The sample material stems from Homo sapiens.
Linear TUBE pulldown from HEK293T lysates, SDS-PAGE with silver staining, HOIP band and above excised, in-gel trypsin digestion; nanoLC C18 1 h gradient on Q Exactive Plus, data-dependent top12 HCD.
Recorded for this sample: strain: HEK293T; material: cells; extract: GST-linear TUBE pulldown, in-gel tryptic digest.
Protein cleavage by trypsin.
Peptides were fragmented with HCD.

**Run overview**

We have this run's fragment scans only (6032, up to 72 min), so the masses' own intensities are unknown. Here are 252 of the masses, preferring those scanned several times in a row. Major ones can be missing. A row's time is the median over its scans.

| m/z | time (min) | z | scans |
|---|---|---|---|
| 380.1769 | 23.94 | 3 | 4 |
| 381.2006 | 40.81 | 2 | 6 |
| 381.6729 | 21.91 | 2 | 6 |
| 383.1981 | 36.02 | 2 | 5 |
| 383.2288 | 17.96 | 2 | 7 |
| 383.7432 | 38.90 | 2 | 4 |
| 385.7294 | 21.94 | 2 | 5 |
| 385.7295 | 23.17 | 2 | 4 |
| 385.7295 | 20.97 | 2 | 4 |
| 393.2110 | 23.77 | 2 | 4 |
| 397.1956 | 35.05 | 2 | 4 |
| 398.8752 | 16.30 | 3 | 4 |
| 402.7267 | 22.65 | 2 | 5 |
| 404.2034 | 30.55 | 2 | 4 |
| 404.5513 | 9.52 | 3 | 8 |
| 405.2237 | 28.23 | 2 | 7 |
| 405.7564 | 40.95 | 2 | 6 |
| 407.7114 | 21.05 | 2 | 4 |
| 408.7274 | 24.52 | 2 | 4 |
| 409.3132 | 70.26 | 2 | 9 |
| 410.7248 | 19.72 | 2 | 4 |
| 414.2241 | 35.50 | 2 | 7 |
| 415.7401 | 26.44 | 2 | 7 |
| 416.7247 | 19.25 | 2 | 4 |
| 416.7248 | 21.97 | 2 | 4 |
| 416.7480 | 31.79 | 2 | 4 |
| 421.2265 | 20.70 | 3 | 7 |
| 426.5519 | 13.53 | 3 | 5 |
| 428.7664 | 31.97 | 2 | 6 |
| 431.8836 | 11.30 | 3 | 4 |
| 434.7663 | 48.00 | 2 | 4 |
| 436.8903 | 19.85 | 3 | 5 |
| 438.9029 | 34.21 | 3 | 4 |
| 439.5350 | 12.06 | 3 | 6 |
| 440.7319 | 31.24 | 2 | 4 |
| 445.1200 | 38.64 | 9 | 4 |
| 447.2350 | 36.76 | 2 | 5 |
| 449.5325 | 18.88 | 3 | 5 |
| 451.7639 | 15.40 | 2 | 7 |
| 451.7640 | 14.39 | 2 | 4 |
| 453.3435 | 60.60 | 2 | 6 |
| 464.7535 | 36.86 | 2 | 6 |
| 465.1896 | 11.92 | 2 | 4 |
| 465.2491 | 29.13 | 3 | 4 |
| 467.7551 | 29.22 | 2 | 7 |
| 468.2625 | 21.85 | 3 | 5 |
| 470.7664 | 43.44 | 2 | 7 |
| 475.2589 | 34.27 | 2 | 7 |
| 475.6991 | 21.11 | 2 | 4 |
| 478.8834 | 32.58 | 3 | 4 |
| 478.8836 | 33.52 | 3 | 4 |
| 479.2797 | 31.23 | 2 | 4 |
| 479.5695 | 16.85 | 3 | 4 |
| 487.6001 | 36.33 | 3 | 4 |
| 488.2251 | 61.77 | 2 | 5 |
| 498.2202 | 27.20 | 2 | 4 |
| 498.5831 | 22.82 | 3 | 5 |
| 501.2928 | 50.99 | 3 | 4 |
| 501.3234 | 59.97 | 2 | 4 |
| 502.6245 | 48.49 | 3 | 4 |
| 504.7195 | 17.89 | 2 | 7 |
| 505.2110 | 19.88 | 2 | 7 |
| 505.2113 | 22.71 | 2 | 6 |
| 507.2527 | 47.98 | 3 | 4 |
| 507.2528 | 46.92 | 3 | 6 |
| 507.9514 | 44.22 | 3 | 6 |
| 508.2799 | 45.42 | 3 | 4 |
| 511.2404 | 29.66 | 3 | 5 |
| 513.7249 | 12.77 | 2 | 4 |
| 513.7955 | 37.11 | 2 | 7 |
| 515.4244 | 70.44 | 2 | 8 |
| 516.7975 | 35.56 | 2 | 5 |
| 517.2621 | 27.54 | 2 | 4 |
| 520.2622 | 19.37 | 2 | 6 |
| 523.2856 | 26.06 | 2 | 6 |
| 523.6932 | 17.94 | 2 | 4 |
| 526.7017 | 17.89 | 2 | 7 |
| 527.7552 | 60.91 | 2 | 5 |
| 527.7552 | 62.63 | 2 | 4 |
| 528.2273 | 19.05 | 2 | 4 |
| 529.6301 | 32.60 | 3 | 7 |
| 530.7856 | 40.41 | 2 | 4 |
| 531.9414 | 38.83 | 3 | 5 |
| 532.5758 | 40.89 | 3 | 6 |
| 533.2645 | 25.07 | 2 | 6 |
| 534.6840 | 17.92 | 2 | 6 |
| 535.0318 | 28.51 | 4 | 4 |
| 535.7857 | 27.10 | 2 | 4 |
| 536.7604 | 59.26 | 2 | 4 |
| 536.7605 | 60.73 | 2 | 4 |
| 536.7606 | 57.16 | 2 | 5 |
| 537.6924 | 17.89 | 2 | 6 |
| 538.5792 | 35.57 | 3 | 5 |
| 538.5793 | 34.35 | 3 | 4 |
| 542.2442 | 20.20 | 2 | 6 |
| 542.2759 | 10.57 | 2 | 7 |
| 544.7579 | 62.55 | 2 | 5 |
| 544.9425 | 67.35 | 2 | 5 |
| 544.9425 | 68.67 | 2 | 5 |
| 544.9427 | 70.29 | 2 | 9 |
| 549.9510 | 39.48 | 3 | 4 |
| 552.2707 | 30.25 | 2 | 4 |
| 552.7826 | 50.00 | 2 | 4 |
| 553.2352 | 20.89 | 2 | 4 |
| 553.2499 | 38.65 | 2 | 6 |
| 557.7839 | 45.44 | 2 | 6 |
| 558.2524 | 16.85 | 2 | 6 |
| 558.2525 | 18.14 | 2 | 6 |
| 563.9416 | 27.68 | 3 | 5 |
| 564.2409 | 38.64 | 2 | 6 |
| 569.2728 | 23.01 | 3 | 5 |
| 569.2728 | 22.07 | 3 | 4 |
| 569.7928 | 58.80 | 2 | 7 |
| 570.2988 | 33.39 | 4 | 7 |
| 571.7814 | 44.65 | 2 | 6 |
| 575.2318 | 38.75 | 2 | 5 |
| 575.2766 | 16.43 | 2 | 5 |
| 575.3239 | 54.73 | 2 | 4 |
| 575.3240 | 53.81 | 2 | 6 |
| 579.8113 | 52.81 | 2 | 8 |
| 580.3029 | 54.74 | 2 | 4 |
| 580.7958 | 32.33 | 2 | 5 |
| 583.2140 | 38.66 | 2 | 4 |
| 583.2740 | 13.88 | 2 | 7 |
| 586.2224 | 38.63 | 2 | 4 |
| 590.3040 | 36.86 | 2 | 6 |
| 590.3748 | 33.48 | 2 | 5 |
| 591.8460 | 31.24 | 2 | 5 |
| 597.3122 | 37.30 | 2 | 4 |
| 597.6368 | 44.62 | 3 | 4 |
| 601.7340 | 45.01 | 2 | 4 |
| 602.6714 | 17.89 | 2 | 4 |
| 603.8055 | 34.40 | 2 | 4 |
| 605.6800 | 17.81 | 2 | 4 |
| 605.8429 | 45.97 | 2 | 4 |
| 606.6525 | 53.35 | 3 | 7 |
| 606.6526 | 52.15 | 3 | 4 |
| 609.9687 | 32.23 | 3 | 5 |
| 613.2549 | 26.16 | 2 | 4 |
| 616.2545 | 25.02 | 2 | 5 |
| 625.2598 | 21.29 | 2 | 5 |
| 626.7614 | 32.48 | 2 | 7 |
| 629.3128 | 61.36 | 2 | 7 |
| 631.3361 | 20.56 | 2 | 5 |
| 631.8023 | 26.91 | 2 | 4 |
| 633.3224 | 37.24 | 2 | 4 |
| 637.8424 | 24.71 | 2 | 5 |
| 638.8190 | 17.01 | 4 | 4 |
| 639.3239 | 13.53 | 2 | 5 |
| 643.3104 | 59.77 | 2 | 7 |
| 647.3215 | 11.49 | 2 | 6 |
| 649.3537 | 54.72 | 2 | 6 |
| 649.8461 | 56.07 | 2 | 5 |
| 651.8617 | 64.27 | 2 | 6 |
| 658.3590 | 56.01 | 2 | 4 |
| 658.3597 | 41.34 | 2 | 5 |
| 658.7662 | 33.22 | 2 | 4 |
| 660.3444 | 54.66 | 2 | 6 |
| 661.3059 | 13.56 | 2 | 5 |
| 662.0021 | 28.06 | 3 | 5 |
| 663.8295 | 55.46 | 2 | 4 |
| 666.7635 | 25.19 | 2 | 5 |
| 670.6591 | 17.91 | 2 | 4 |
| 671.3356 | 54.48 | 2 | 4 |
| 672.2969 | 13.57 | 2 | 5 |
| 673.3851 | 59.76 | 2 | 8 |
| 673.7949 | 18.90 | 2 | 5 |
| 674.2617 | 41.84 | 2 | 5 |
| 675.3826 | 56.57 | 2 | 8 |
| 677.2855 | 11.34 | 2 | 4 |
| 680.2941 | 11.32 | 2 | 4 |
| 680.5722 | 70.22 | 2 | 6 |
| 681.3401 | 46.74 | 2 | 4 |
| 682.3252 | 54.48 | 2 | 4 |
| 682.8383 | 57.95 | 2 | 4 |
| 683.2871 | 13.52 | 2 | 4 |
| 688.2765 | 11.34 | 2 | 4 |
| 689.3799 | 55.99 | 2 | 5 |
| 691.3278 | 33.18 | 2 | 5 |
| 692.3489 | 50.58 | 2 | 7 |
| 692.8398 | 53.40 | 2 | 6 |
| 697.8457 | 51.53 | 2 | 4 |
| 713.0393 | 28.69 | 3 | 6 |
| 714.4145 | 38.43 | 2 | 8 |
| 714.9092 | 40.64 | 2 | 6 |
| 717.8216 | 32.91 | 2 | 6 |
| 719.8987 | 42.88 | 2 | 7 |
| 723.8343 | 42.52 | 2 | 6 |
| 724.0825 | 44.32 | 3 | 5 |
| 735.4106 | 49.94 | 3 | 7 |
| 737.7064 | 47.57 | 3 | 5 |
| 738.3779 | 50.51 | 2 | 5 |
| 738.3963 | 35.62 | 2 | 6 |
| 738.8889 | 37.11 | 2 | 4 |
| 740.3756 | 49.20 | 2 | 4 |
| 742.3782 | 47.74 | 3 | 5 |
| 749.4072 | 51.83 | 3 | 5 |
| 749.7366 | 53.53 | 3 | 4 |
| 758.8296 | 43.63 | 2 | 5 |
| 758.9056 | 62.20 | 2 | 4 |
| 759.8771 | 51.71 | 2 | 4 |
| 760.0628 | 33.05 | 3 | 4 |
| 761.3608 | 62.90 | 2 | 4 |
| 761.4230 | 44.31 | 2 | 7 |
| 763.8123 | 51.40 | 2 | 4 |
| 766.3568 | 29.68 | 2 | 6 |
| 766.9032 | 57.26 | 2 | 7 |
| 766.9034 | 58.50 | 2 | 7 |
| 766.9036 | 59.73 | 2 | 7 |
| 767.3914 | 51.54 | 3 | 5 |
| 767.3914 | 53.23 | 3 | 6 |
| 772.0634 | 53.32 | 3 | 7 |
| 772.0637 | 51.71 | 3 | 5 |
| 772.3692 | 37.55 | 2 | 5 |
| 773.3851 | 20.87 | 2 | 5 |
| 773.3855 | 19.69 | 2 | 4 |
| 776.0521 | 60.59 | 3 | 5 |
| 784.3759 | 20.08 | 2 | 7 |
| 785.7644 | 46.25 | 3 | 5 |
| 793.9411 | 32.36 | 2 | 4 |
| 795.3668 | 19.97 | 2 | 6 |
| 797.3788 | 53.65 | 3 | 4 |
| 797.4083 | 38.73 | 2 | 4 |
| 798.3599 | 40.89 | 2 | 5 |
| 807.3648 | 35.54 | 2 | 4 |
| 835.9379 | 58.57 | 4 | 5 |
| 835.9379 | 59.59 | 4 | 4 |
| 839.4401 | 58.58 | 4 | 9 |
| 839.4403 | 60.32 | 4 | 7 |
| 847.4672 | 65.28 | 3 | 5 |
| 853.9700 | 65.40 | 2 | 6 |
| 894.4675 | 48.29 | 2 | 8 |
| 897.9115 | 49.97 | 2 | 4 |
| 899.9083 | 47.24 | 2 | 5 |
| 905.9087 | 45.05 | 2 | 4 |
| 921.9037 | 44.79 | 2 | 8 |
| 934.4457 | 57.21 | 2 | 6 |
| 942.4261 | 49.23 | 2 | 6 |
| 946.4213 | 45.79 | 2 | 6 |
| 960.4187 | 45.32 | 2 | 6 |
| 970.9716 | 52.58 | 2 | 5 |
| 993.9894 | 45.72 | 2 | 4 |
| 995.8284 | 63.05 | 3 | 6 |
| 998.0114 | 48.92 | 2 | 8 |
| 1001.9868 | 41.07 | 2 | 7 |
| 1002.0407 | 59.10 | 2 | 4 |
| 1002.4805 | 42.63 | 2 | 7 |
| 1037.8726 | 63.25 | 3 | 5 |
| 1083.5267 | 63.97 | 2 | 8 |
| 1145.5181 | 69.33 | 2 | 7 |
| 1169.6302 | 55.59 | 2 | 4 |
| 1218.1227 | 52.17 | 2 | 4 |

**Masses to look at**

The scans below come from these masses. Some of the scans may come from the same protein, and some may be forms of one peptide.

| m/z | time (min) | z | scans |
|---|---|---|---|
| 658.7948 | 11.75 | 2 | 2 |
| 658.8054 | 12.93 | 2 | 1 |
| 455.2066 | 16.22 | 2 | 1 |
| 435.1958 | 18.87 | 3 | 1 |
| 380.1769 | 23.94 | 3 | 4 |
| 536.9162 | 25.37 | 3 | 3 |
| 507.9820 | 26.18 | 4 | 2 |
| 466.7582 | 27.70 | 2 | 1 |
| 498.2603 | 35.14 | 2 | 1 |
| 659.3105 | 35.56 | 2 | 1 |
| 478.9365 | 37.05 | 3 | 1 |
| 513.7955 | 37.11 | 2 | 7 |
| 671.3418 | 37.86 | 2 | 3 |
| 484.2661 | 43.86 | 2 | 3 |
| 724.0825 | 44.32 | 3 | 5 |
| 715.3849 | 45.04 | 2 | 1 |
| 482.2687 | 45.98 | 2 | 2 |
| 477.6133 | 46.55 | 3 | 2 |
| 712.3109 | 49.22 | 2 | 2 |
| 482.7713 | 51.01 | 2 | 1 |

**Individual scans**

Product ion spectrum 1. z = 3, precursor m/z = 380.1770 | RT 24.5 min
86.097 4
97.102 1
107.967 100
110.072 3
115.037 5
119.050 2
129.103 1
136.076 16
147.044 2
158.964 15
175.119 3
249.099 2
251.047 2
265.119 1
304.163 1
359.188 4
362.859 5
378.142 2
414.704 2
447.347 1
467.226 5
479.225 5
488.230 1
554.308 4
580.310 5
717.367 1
Interpreted peaks: 136.076 Y immonium, 467.226 y(3), 580.310 y(4), 479.225 y(7)-H2O++, 86.097 L/I immonium, 359.188 y(5)++, 110.072 H immonium, 175.119 y(1), 414.704 y(6)-H2O++, 488.230 y(7)++, 304.163 y(2), 265.119 a(2), 717.367 y(5)
Rank 1: YEEHLYER [99%]
Source protein: Glutathione S-transferase class-mu 26 kDa isozyme (P08515, Schistosoma japonicum)

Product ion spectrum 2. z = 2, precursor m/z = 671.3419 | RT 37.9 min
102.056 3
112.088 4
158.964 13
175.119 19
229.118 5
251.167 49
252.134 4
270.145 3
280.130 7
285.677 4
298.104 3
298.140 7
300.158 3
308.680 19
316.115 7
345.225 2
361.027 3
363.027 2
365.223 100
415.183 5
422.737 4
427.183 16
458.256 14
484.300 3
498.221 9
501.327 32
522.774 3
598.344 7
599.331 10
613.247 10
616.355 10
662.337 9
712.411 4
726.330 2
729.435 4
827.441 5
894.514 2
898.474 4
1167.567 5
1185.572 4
Interpreted peaks: none
Rank 1: not identified

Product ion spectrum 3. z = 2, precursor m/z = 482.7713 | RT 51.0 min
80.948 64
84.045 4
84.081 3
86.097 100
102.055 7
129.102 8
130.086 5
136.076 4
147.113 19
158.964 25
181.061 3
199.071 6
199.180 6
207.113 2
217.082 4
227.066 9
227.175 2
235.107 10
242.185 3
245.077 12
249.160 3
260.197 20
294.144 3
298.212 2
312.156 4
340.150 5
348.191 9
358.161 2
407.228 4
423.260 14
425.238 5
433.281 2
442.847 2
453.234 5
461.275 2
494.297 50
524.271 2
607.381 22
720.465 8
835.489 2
Interpreted peaks: 86.097 L/I immonium, 494.297 y(4), 607.381 y(5), 260.197 y(2), 147.113 y(1), 423.260 y(3), 245.077 b(2), 235.107 AY internal, 227.066 b(2)-H2O, 348.191 IAY internal, 720.465 y(6), 129.102 y(1)-H2O, 102.055 a(1), 199.180 LI-CO internal, 453.234 b(4)-H2O, 130.086 y(1)-NH3, 340.150 b(3)-H2O, 217.082 a(2), 136.076 Y immonium, 84.045 E-H2O immonium, 242.185 y(2)-H2O, 84.081 K-NH3 immonium, 835.489 y(7), 358.161 b(3), 461.275 LIAY internal, 298.212 LIA internal, 207.113 AY-CO internal, 227.175 LI internal, 524.271 b(5)-H2O
Rank 1: EDLIAYLK [99%]
Source protein: Cytochrome c (CYCS, P62894, Bos taurus), a common contaminant

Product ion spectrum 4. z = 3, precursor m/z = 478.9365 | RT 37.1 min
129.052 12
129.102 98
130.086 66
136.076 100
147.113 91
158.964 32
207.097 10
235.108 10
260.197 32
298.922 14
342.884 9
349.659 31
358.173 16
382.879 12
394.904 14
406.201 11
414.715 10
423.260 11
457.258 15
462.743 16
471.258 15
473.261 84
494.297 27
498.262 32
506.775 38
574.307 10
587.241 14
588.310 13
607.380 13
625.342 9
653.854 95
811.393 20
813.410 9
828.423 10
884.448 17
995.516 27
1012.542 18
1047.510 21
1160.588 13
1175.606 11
Relative to scan 3, the neutral mass is about 470.26 Da heavier. Recurring here: that scan's y(1), y(2), y(3), y(4) and y(5). Shifted by that mass: scan 3's b(3) to 828.423 (b(7) here).
Interpreted peaks: 136.076 Y immonium, 129.102 y(1)-H2O, 653.854 y(11)++, 147.113 y(1), 473.261 precursor-NH3+++, 130.086 y(1)-NH3, 506.775 b(9)++, 498.262 b(9)-NH3++, 260.197 y(2), 349.659 b(6)-NH3++, 995.516 b(9)-NH3, 494.297 y(4), 811.393 b(7)-NH3, 1012.542 b(9), 462.743 b(8)-NH3++, 358.173 b(6)++, 471.258 b(8)++, 588.310 b(10)++, 607.380 y(5), 423.260 y(3), 406.201 b(7)-NH3++, 1175.606 b(10), 828.423 b(7), 235.108 AY internal, 414.715 b(7)++, 625.342 y(10)++
Rank 1: KGEREDLIAYLK [99%]
Source protein: Cytochrome c (CYCS, P62894, Bos taurus), a common contaminant

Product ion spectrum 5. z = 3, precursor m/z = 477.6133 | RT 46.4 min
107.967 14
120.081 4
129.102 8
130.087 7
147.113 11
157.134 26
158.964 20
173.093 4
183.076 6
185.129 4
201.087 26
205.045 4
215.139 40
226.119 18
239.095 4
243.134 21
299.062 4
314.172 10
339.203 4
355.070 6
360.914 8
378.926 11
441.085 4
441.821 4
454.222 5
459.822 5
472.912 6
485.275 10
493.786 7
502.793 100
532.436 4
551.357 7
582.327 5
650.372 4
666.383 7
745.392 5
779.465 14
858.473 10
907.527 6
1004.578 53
Interpreted peaks: 502.793 y(8)++, 1004.578 y(8), 215.139 a(2), 201.087 EA internal, 157.134 AI-CO internal, 243.134 b(2), 226.119 PQ internal, 779.465 y(6), 147.113 y(1), 314.172 b(3), 485.275 QIDK internal, 129.102 y(1)-H2O, 666.383 y(5), 493.786 y(8)-H2O++, 551.357 y(4), 130.087 y(1)-NH3, 907.527 y(7), 183.076 EA-H2O internal, 745.392 PQIDKY internal, 582.327 PQIDK internal, 339.203 IPQ internal, 185.129 AI internal, 173.093 EA-CO internal, 650.372 y(11)-H2O++
Rank 1: IEAIPQIDKYLK [99%]
Source protein: Glutathione S-transferase class-mu 26 kDa isozyme (P08515, Schistosoma japonicum)

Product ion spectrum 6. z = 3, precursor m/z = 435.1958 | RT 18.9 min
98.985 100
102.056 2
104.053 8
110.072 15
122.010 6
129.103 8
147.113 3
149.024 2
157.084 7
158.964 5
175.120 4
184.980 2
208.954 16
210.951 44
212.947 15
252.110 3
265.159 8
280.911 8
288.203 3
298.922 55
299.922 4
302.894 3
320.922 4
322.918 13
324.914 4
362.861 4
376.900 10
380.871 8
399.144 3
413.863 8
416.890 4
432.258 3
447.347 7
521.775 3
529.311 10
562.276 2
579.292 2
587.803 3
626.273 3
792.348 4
Interpreted peaks: 110.072 H immonium, 529.311 y(4), 104.053 M immonium, 265.159 y(4)++, 413.863 precursor-CH4SO+++, 792.348 y(7), 175.120 y(1), 252.110 b(2), 399.144 b(3), 626.273 b(6), 432.258 y(3), 562.276 b(6)-CH4SO, 102.056 E immonium
Rank 1: HNM[+15.9949]LGGC[+45.9877]PKER [90%]
Source protein: Glutathione S-transferase class-mu 26 kDa isozyme (P08515, Schistosoma japonicum)

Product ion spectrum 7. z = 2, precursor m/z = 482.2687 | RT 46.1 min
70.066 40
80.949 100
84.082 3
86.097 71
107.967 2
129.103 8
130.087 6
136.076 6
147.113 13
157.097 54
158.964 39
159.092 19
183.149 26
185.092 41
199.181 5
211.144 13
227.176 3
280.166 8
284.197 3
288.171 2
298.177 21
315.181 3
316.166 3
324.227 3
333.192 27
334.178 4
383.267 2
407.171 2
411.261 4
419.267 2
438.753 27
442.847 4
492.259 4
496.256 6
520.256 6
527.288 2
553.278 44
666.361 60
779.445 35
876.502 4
Interpreted peaks: 86.097 L/I immonium, 666.361 y(5), 157.097 a(2), 553.278 y(4), 185.092 b(2), 70.066 P immonium, 779.445 y(6), 333.192 y(2), 438.753 y(7)++, 183.149 PI-CO internal, 298.177 b(3), 159.092 W immonium, 211.144 PI internal, 147.113 y(1), 129.103 y(1)-H2O, 280.166 b(3)-H2O, 130.087 y(1)-NH3, 136.076 Y immonium, 520.256 LGYW internal, 496.256 y(3), 199.181 IL-CO internal, 334.178 LGY internal, 411.261 b(4), 876.502 y(7), 315.181 y(2)-H2O, 84.082 K-NH3 immonium, 324.227 PIL internal, 227.176 IL internal, 284.197 ILG internal, 316.166 y(2)-NH3, 407.171 GYW internal, 383.267 a(4)
Rank 1: SPILGYWK [99%]
Source protein: Glutathione S-transferase class-mu 26 kDa isozyme (P08515, Schistosoma japonicum)

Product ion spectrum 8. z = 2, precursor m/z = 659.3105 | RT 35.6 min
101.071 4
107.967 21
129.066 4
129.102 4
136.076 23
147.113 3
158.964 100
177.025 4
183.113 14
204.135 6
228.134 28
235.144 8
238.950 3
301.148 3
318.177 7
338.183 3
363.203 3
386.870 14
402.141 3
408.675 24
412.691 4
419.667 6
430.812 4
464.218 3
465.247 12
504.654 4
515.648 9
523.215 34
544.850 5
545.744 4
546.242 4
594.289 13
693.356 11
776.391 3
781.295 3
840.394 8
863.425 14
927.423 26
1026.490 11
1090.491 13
Interpreted peaks: 228.134 b(3), 927.423 y(8), 136.076 Y immonium, 863.425 y(8)-CH4SO, 1090.491 y(9), 594.289 y(5), 465.247 y(4), 693.356 y(6), 1026.490 y(9)-CH4SO, 840.394 y(7), 318.177 y(3), 204.135 y(2), 546.242 y(9)++ M+1, 545.744 y(9)++, 129.066 b(2), 101.071 a(2), 129.102 y(1)-H2O, 301.148 y(3)-NH3, 464.218 y(8)++, 776.391 y(7)-CH4SO, 147.113 y(1)
Rank 1: GAVYSM[Oxidation]VEFNGK [99%]
Source protein: DNA damage-binding protein 1 (DDB1, Q16531)

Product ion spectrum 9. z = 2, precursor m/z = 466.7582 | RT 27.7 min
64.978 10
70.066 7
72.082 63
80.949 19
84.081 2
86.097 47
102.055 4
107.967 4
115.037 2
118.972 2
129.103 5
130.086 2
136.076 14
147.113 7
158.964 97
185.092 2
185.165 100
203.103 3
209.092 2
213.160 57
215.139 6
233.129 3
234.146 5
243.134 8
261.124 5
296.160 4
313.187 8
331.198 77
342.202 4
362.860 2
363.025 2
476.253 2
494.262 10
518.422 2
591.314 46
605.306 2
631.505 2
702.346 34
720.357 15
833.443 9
Interpreted peaks: 185.165 a(2), 331.198 y(3), 72.082 V immonium, 213.160 b(2), 86.097 L/I immonium, 591.314 y(5), 702.346 y(6)-H2O, 720.357 y(6), 136.076 Y immonium, 494.262 y(4), 833.443 y(7), 243.134 LE internal, 313.187 y(3)-H2O, 147.113 y(1), 70.066 P immonium, 215.139 LE-CO internal, 234.146 y(2), 261.124 PY internal, 129.103 y(1)-H2O, 102.055 E immonium, 342.202 b(3), 296.160 y(5)++, 233.129 PY-CO internal, 84.081 K-NH3 immonium, 130.086 y(1)-NH3, 185.092 PS internal, 476.253 y(4)-H2O
Rank 1: VLEPYPSK [99%]
Source protein: Leucine--tRNA ligase, cytoplasmic (LARS1, Q9P2J5)

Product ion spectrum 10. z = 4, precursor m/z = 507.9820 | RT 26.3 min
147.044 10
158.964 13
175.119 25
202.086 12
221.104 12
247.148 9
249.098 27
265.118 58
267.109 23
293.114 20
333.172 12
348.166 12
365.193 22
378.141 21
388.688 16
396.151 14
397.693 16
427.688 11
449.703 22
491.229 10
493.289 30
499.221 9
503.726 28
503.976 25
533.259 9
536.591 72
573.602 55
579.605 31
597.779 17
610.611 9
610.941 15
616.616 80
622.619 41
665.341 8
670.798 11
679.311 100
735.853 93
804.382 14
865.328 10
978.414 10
Interpreted peaks: 679.311 y(10)++, 735.853 y(11)++, 536.591 y(12)+++, 265.118 a(2), 622.619 y(14)+++, 579.605 y(13)+++, 493.289 y(3), 503.726 precursor-NH3++++, 249.098 EH-H2O internal, 503.976 precursor-NH3++++ M+1, 175.119 y(1), 267.109 EH internal, 365.193 y(2), 378.141 EEH-H2O internal, 293.114 b(2), 597.779 y(9)++, 388.688 y(6)-H2O++, 397.693 y(6)++, 396.151 EEH internal, 804.382 y(12)++, 333.172 y(5)++, 348.166 y(2)-NH3, 670.798 y(10)-NH3++, 491.229 GDKW[Trp->Kynurenin] internal, 247.148 y(3)++, 533.259 y(8)++, 665.341 y(5)
Rank 1: YEEHLYERDEGDKW[Trp->Kynurenin]R [90%]
Source protein: Glutathione S-transferase class-mu 26 kDa isozyme (P08515, Schistosoma japonicum)

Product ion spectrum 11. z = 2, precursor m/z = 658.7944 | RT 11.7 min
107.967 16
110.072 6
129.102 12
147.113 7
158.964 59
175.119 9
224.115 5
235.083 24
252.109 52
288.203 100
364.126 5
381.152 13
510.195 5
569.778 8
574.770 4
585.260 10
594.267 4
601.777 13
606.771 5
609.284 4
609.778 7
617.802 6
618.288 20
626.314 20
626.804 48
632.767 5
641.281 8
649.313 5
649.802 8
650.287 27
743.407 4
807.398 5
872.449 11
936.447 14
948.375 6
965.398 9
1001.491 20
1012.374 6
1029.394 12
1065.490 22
Interpreted peaks: 252.109 b(2), 650.287 precursor-NH3++, 235.083 b(2)-NH3, 1065.490 y(9), 601.777 y(10)++, 175.119 y(1), 649.802 precursor-H2O++, 110.072 H immonium, 224.115 a(2)
Rank 1: NHHGSSREQSR with a sodium ion in place of a proton (+21.982 Da); the site is not settled [40%] or NHEEEM[Oxidation]KDLR [30%] or something else [30%]
The fragments do not clearly separate these candidates.
Source protein: Filaggrin (FLG, P20930), a common contaminant, if the peptide is right

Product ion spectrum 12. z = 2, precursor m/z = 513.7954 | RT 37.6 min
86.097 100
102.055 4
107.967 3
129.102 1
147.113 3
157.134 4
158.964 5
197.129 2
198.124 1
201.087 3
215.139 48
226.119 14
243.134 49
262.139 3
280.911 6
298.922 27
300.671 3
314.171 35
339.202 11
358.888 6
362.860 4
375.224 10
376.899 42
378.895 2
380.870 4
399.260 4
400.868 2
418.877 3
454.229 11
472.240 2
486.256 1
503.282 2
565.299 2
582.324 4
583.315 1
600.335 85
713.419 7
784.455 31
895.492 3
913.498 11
Against scan 5, the neutral mass is about 404.24 Da lighter. The peaks in common include that scan's b(2), b(3) and y(1). Moved by the same mass, divided by the ion's charge: that scan's y(5) to 262.139 (y(2) here), y(6) to 375.224 (y(3) here), y(7) to 503.282 (y(4) here), y(8) to 600.335 (y(5) here), y(8)++ to 300.671 (y(5)++ here).
Interpreted peaks: 86.097 L/I immonium, 600.335 y(5), 243.134 b(2), 215.139 a(2), 314.171 b(3), 784.455 y(7), 226.119 PQ internal, 454.229 PQID internal, 913.498 y(8), 339.202 IPQ internal, 375.224 y(3), 713.419 y(6), 102.055 E immonium, 582.324 y(5)-H2O, 300.671 y(5)++, 895.492 y(8)-H2O, 262.139 y(2), 147.113 y(1), 201.087 EA internal, 503.282 y(4), 129.102 y(1)-H2O, 486.256 y(4)-NH3, 198.124 PQ-CO internal
Rank 1: IEAIPQIDK [99%]
Source protein: Glutathione S-transferase class-mu 26 kDa isozyme (P08515, Schistosoma japonicum)

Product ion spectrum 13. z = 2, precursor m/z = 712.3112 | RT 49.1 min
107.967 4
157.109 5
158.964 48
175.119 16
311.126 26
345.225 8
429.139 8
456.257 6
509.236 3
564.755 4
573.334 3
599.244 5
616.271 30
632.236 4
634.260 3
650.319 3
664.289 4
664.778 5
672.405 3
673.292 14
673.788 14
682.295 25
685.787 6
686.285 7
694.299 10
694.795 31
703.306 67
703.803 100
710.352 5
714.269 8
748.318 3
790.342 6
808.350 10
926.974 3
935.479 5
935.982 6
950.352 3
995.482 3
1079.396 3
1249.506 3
Interpreted peaks: none
Rank 1: none found

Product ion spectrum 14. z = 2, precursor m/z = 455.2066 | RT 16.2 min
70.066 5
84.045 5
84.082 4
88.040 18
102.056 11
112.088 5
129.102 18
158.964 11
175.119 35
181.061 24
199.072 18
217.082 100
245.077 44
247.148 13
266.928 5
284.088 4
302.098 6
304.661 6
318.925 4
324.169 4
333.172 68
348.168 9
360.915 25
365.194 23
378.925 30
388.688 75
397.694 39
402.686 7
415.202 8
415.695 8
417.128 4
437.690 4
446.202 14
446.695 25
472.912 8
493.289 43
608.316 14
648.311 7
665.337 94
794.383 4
Against scan 10, this peptide measures about 1119.50 Da lighter. The peaks in common include scan 10's y(1), y(2), y(3), y(5), y(5)++ and y(6)++.
Interpreted peaks: 217.082 a(2), 665.337 y(5), 388.688 y(6)-H2O++, 333.172 y(5)++, 245.077 b(2), 493.289 y(3), 397.694 y(6)++, 175.119 y(1), 446.695 precursor-NH3++, 365.194 y(2), 88.040 a(1), 446.202 precursor-H2O++, 608.316 y(4), 102.056 E immonium, 348.168 y(2)-NH3, 648.311 y(5)-NH3, 302.098 b(3), 304.661 y(4)++, 84.045 E-H2O immonium, 112.088 R-NH3 immonium, 84.082 K-NH3 immonium, 284.088 b(3)-H2O, 417.128 b(4), 324.169 y(5)-H2O++, 794.383 y(6)
Rank 1: DEGDKW[Trp->Kynurenin]R [90%]
Source protein: Glutathione S-transferase class-mu 26 kDa isozyme (P08515, Schistosoma japonicum)

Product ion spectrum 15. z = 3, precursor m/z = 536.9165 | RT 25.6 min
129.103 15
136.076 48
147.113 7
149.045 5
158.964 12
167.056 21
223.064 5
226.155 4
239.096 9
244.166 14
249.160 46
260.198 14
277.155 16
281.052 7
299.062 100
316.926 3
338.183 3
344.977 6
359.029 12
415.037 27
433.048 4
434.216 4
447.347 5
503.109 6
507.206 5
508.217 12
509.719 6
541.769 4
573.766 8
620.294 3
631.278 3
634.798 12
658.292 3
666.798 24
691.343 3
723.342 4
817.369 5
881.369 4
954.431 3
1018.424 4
Interpreted peaks: 136.076 Y immonium, 249.160 a(2), 666.798 y(12)++, 277.155 b(2), 129.103 y(1)-H2O, 244.166 y(2), 634.798 y(12)-CH4SO++, 573.766 y(10)++, 147.113 y(1), 509.719 y(9)++, 507.206 y(5), 817.369 y(8)-CH4SO, 881.369 y(8), 541.769 y(10)-CH4SO++, 723.342 y(13)++, 1018.424 y(9), 226.155 y(2)-H2O, 631.278 y(11)++, 954.431 y(9)-CH4SO, 620.294 y(6), 691.343 y(13)-CH4SO++
Rank 1: YIADKHNM[+15.9949]LGGC[+45.9877]PK [90%]
Source protein: Glutathione S-transferase class-mu 26 kDa isozyme (P08515, Schistosoma japonicum)

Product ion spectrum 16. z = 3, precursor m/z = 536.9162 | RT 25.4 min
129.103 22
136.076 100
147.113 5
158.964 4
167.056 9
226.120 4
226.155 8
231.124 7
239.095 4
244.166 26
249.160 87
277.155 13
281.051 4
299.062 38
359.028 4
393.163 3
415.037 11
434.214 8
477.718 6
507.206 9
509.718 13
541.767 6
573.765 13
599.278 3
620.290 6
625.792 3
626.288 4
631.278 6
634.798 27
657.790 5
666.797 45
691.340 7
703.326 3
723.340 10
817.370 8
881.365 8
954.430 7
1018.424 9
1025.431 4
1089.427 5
Same precursor as scan 15 and at about the same time. Recurring here: scan 15's y(6), y(8), y(9), y(9)++, y(10)++, y(11)++, y(12)++ and y(13)++.
Interpreted peaks: 136.076 Y immonium, 249.160 a(2), 666.797 y(12)++, 634.798 y(12)-CH4SO++, 244.166 y(2), 129.103 y(1)-H2O, 573.765 y(10)++, 509.718 y(9)++, 277.155 b(2), 723.340 y(13)++, 507.206 y(5), 1018.424 y(9), 881.365 y(8), 226.155 y(2)-H2O, 817.370 y(8)-CH4SO, 954.430 y(9)-CH4SO, 691.340 y(13)-CH4SO++, 477.718 y(9)-CH4SO++, 541.767 y(10)-CH4SO++, 631.278 y(11)++, 620.290 y(6), 657.790 y(12)-H2O++, 147.113 y(1), 703.326 y(7)-CH4SO, 393.163 y(3), 599.278 y(11)-CH4SO++
Rank 1: YIADKHNM[+15.9949]LGGC[+45.9877]PK [90%]
Source protein: Glutathione S-transferase class-mu 26 kDa isozyme (P08515, Schistosoma japonicum)

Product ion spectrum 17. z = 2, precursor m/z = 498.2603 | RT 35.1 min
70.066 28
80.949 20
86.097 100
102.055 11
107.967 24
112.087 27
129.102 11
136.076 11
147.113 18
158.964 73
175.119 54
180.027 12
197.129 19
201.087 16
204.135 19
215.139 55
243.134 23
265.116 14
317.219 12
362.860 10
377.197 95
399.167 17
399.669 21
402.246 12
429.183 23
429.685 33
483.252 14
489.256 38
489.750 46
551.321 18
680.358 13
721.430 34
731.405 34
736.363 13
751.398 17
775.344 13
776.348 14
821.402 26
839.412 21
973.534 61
Interpreted peaks: none
Rank 1: unknown

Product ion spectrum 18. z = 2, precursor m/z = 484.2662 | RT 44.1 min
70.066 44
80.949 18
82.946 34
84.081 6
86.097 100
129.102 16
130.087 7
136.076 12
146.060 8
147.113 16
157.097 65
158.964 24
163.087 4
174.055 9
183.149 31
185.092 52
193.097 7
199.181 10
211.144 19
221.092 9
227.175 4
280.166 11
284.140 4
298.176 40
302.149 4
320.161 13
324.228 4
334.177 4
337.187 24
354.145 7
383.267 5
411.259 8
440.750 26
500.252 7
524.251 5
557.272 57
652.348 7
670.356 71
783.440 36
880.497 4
Relative to scan 7, the neutral mass is about 4.00 Da heavier. Shared peaks include scan 7's b(2), b(3), b(4) and y(1). Moved by the same mass: scan 7's y(2) to 337.187, y(3) to 500.252, y(4) to 557.272, y(5) to 670.356, y(6) to 783.440.
Interpreted peaks: 86.097 L/I immonium, 670.356 y(5), 157.097 a(2), 557.272 y(4), 185.092 b(2), 70.066 P immonium, 298.176 b(3), 783.440 y(6), 183.149 PI-CO internal, 440.750 y(7)++, 337.187 y(2), 211.144 PI internal, 147.113 y(1), 129.102 y(1)-H2O, 320.161 y(2)-NH3, 136.076 Y immonium, 280.166 b(3)-H2O, 199.181 IL-CO internal, 221.092 GY internal, 411.259 b(4), 130.087 y(1)-NH3, 354.145 YW[Trp->Kynurenin] internal, 500.252 y(3), 193.097 GY-CO internal, 84.081 K-NH3 immonium, 383.267 a(4), 524.251 LGYW[Trp->Kynurenin] internal, 227.175 IL internal, 324.228 PIL internal, 334.177 LGY internal, 880.497 y(7)
Rank 1: SPILGYW[Trp->Kynurenin]K [90%]
Source protein: Glutathione S-transferase class-mu 26 kDa isozyme (P08515, Schistosoma japonicum)

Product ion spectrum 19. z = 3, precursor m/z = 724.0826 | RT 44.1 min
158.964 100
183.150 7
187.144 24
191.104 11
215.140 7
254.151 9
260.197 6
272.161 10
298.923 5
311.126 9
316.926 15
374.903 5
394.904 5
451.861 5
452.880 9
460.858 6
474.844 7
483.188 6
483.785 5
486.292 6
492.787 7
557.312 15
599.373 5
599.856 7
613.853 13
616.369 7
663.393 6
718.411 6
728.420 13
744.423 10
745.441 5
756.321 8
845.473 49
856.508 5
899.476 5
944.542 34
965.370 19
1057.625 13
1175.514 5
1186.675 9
Interpreted peaks: 944.542 y(9), 272.161 b(3), 1186.675 y(11), 254.151 b(3)-H2O, 718.411 precursor-NH3+++
Rank 1: SAISVTVLNVIEGPVFRPGSK [40%] or TNRLNILGGLRSMVLEGGIR with an M+1 precursor [5%] or something else [55%]
The fragments do not clearly separate these candidates.
Source protein: Desmoglein-1 (DSG1, Q02413), a common contaminant, if the peptide is right

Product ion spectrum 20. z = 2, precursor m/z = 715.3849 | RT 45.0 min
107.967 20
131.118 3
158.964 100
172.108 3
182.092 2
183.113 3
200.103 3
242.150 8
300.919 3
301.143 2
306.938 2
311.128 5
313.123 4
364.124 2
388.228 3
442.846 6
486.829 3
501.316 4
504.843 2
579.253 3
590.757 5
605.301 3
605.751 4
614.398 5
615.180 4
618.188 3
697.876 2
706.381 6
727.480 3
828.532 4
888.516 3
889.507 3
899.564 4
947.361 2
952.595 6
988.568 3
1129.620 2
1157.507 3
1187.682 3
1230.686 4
Interpreted peaks: 706.381 precursor-H2O++, 614.398 y(5), 501.316 y(4), 828.532 y(7), 899.564 y(8), 200.103 b(2), 388.228 y(3), 727.480 y(6), 172.108 a(2), 1129.620 y(10), 182.092 b(2)-H2O
Rank 1: QATDDATLLIVNR [99%]
Source protein: E3 ubiquitin-protein ligase BRE1B (RNF40, O75150)

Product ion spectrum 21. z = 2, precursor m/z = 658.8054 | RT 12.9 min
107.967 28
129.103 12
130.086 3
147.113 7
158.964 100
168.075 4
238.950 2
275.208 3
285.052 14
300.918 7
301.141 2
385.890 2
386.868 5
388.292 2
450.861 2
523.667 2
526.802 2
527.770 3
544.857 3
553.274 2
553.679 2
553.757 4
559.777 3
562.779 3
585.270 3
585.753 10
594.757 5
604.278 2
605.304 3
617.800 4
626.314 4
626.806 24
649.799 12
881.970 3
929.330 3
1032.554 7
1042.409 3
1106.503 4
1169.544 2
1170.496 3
Interpreted peaks: 626.806 precursor-CH4SO++, 129.103 y(1)-H2O, 649.799 precursor-H2O++, 585.753 b(10)++, 147.113 y(1), 1106.503 b(10)-CH4SO, 275.208 y(2), 130.086 y(1)-NH3, 1170.496 b(10), 929.330 b(8), 1042.409 b(9), 388.292 y(3)
Rank 1: M[Oxidation]PAMMAEELKK, carrying a sodium ion in place of a proton (+21.982 Da) at an undetermined site [25%] or MPAM[Oxidation]MAEELKK with a sodium ion in place of a proton (+21.982 Da); the site is not settled [10%] or MPAMM[Oxidation]AEELKK with a sodium ion in place of a proton (+21.982 Da); the site is not settled [10%] or something else [55%]
The doubt is over which residue is modified.
Source protein: Isoform 3 of Myosin-7B (MYH7B, A7E2Y1-3), if the peptide is right

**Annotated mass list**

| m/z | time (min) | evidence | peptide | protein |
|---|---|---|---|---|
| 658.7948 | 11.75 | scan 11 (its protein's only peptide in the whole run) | NHHGSSREQSR, carrying a sodium ion in place of a proton (+21.982 Da) at an undetermined site (only a guess) | FLG, a contaminant, if the peptide is right (rests on one peptide) |
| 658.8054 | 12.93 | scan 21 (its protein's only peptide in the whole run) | M[Oxidation]PAMMAEELKK with a sodium ion in place of a proton (+21.982 Da) (unlocalised) (only a guess) | MYH7B, if the peptide is right (rests on one peptide) |
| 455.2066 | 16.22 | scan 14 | DEGDKW[Trp->Kynurenin]R | Glutathione S-transferase class-mu 26 kDa isozyme (P08515) |
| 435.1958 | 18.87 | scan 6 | HNM[+15.9949]LGGC[+45.9877]PKER | Glutathione S-transferase class-mu 26 kDa isozyme (P08515) |
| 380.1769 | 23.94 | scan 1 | YEEHLYER | Glutathione S-transferase class-mu 26 kDa isozyme (P08515) |
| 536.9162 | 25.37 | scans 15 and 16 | YIADKHNM[+15.9949]LGGC[+45.9877]PK | Glutathione S-transferase class-mu 26 kDa isozyme (P08515) |
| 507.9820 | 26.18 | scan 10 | YEEHLYERDEGDKW[Trp->Kynurenin]R | Glutathione S-transferase class-mu 26 kDa isozyme (P08515) |
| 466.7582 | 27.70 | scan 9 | VLEPYPSK | LARS1 |
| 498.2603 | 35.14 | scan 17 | unassigned | - |
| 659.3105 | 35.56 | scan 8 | GAVYSM[Oxidation]VEFNGK | DDB1 |
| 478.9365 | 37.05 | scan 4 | KGEREDLIAYLK | CYCS of Bos taurus, a contaminant |
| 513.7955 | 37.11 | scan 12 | IEAIPQIDK | Glutathione S-transferase class-mu 26 kDa isozyme (P08515) |
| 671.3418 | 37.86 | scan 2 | unassigned | - |
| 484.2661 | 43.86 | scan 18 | SPILGYW[Trp->Kynurenin]K | Glutathione S-transferase class-mu 26 kDa isozyme (P08515) |
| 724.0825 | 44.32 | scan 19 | SAISVTVLNVIEGPVFRPGSK (only a guess) | DSG1, a contaminant, if the peptide is right |
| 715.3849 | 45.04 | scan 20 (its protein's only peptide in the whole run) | QATDDATLLIVNR | RNF40 (rests on one peptide) |
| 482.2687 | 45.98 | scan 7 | SPILGYWK | Glutathione S-transferase class-mu 26 kDa isozyme (P08515) |
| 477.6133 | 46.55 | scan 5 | IEAIPQIDKYLK | Glutathione S-transferase class-mu 26 kDa isozyme (P08515) |
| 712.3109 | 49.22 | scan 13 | unassigned | - |
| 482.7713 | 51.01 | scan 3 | EDLIAYLK | CYCS of Bos taurus, a contaminant |

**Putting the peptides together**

- Scans 1, 5, 6, 7, 10, 12, 14, 15, 16 and 18: 8 peptides of Glutathione S-transferase class-mu 26 kDa isozyme (P08515, Schistosoma japonicum). These scans cover residues 2-9, 28-42, 74-89 and 183-194 of its 218 residues.
- Scans 3 and 4: 2 peptides of Cytochrome c (CYCS, P62894, Bos taurus), a common contaminant. These scans cover residues 89-100 of its 105 residues.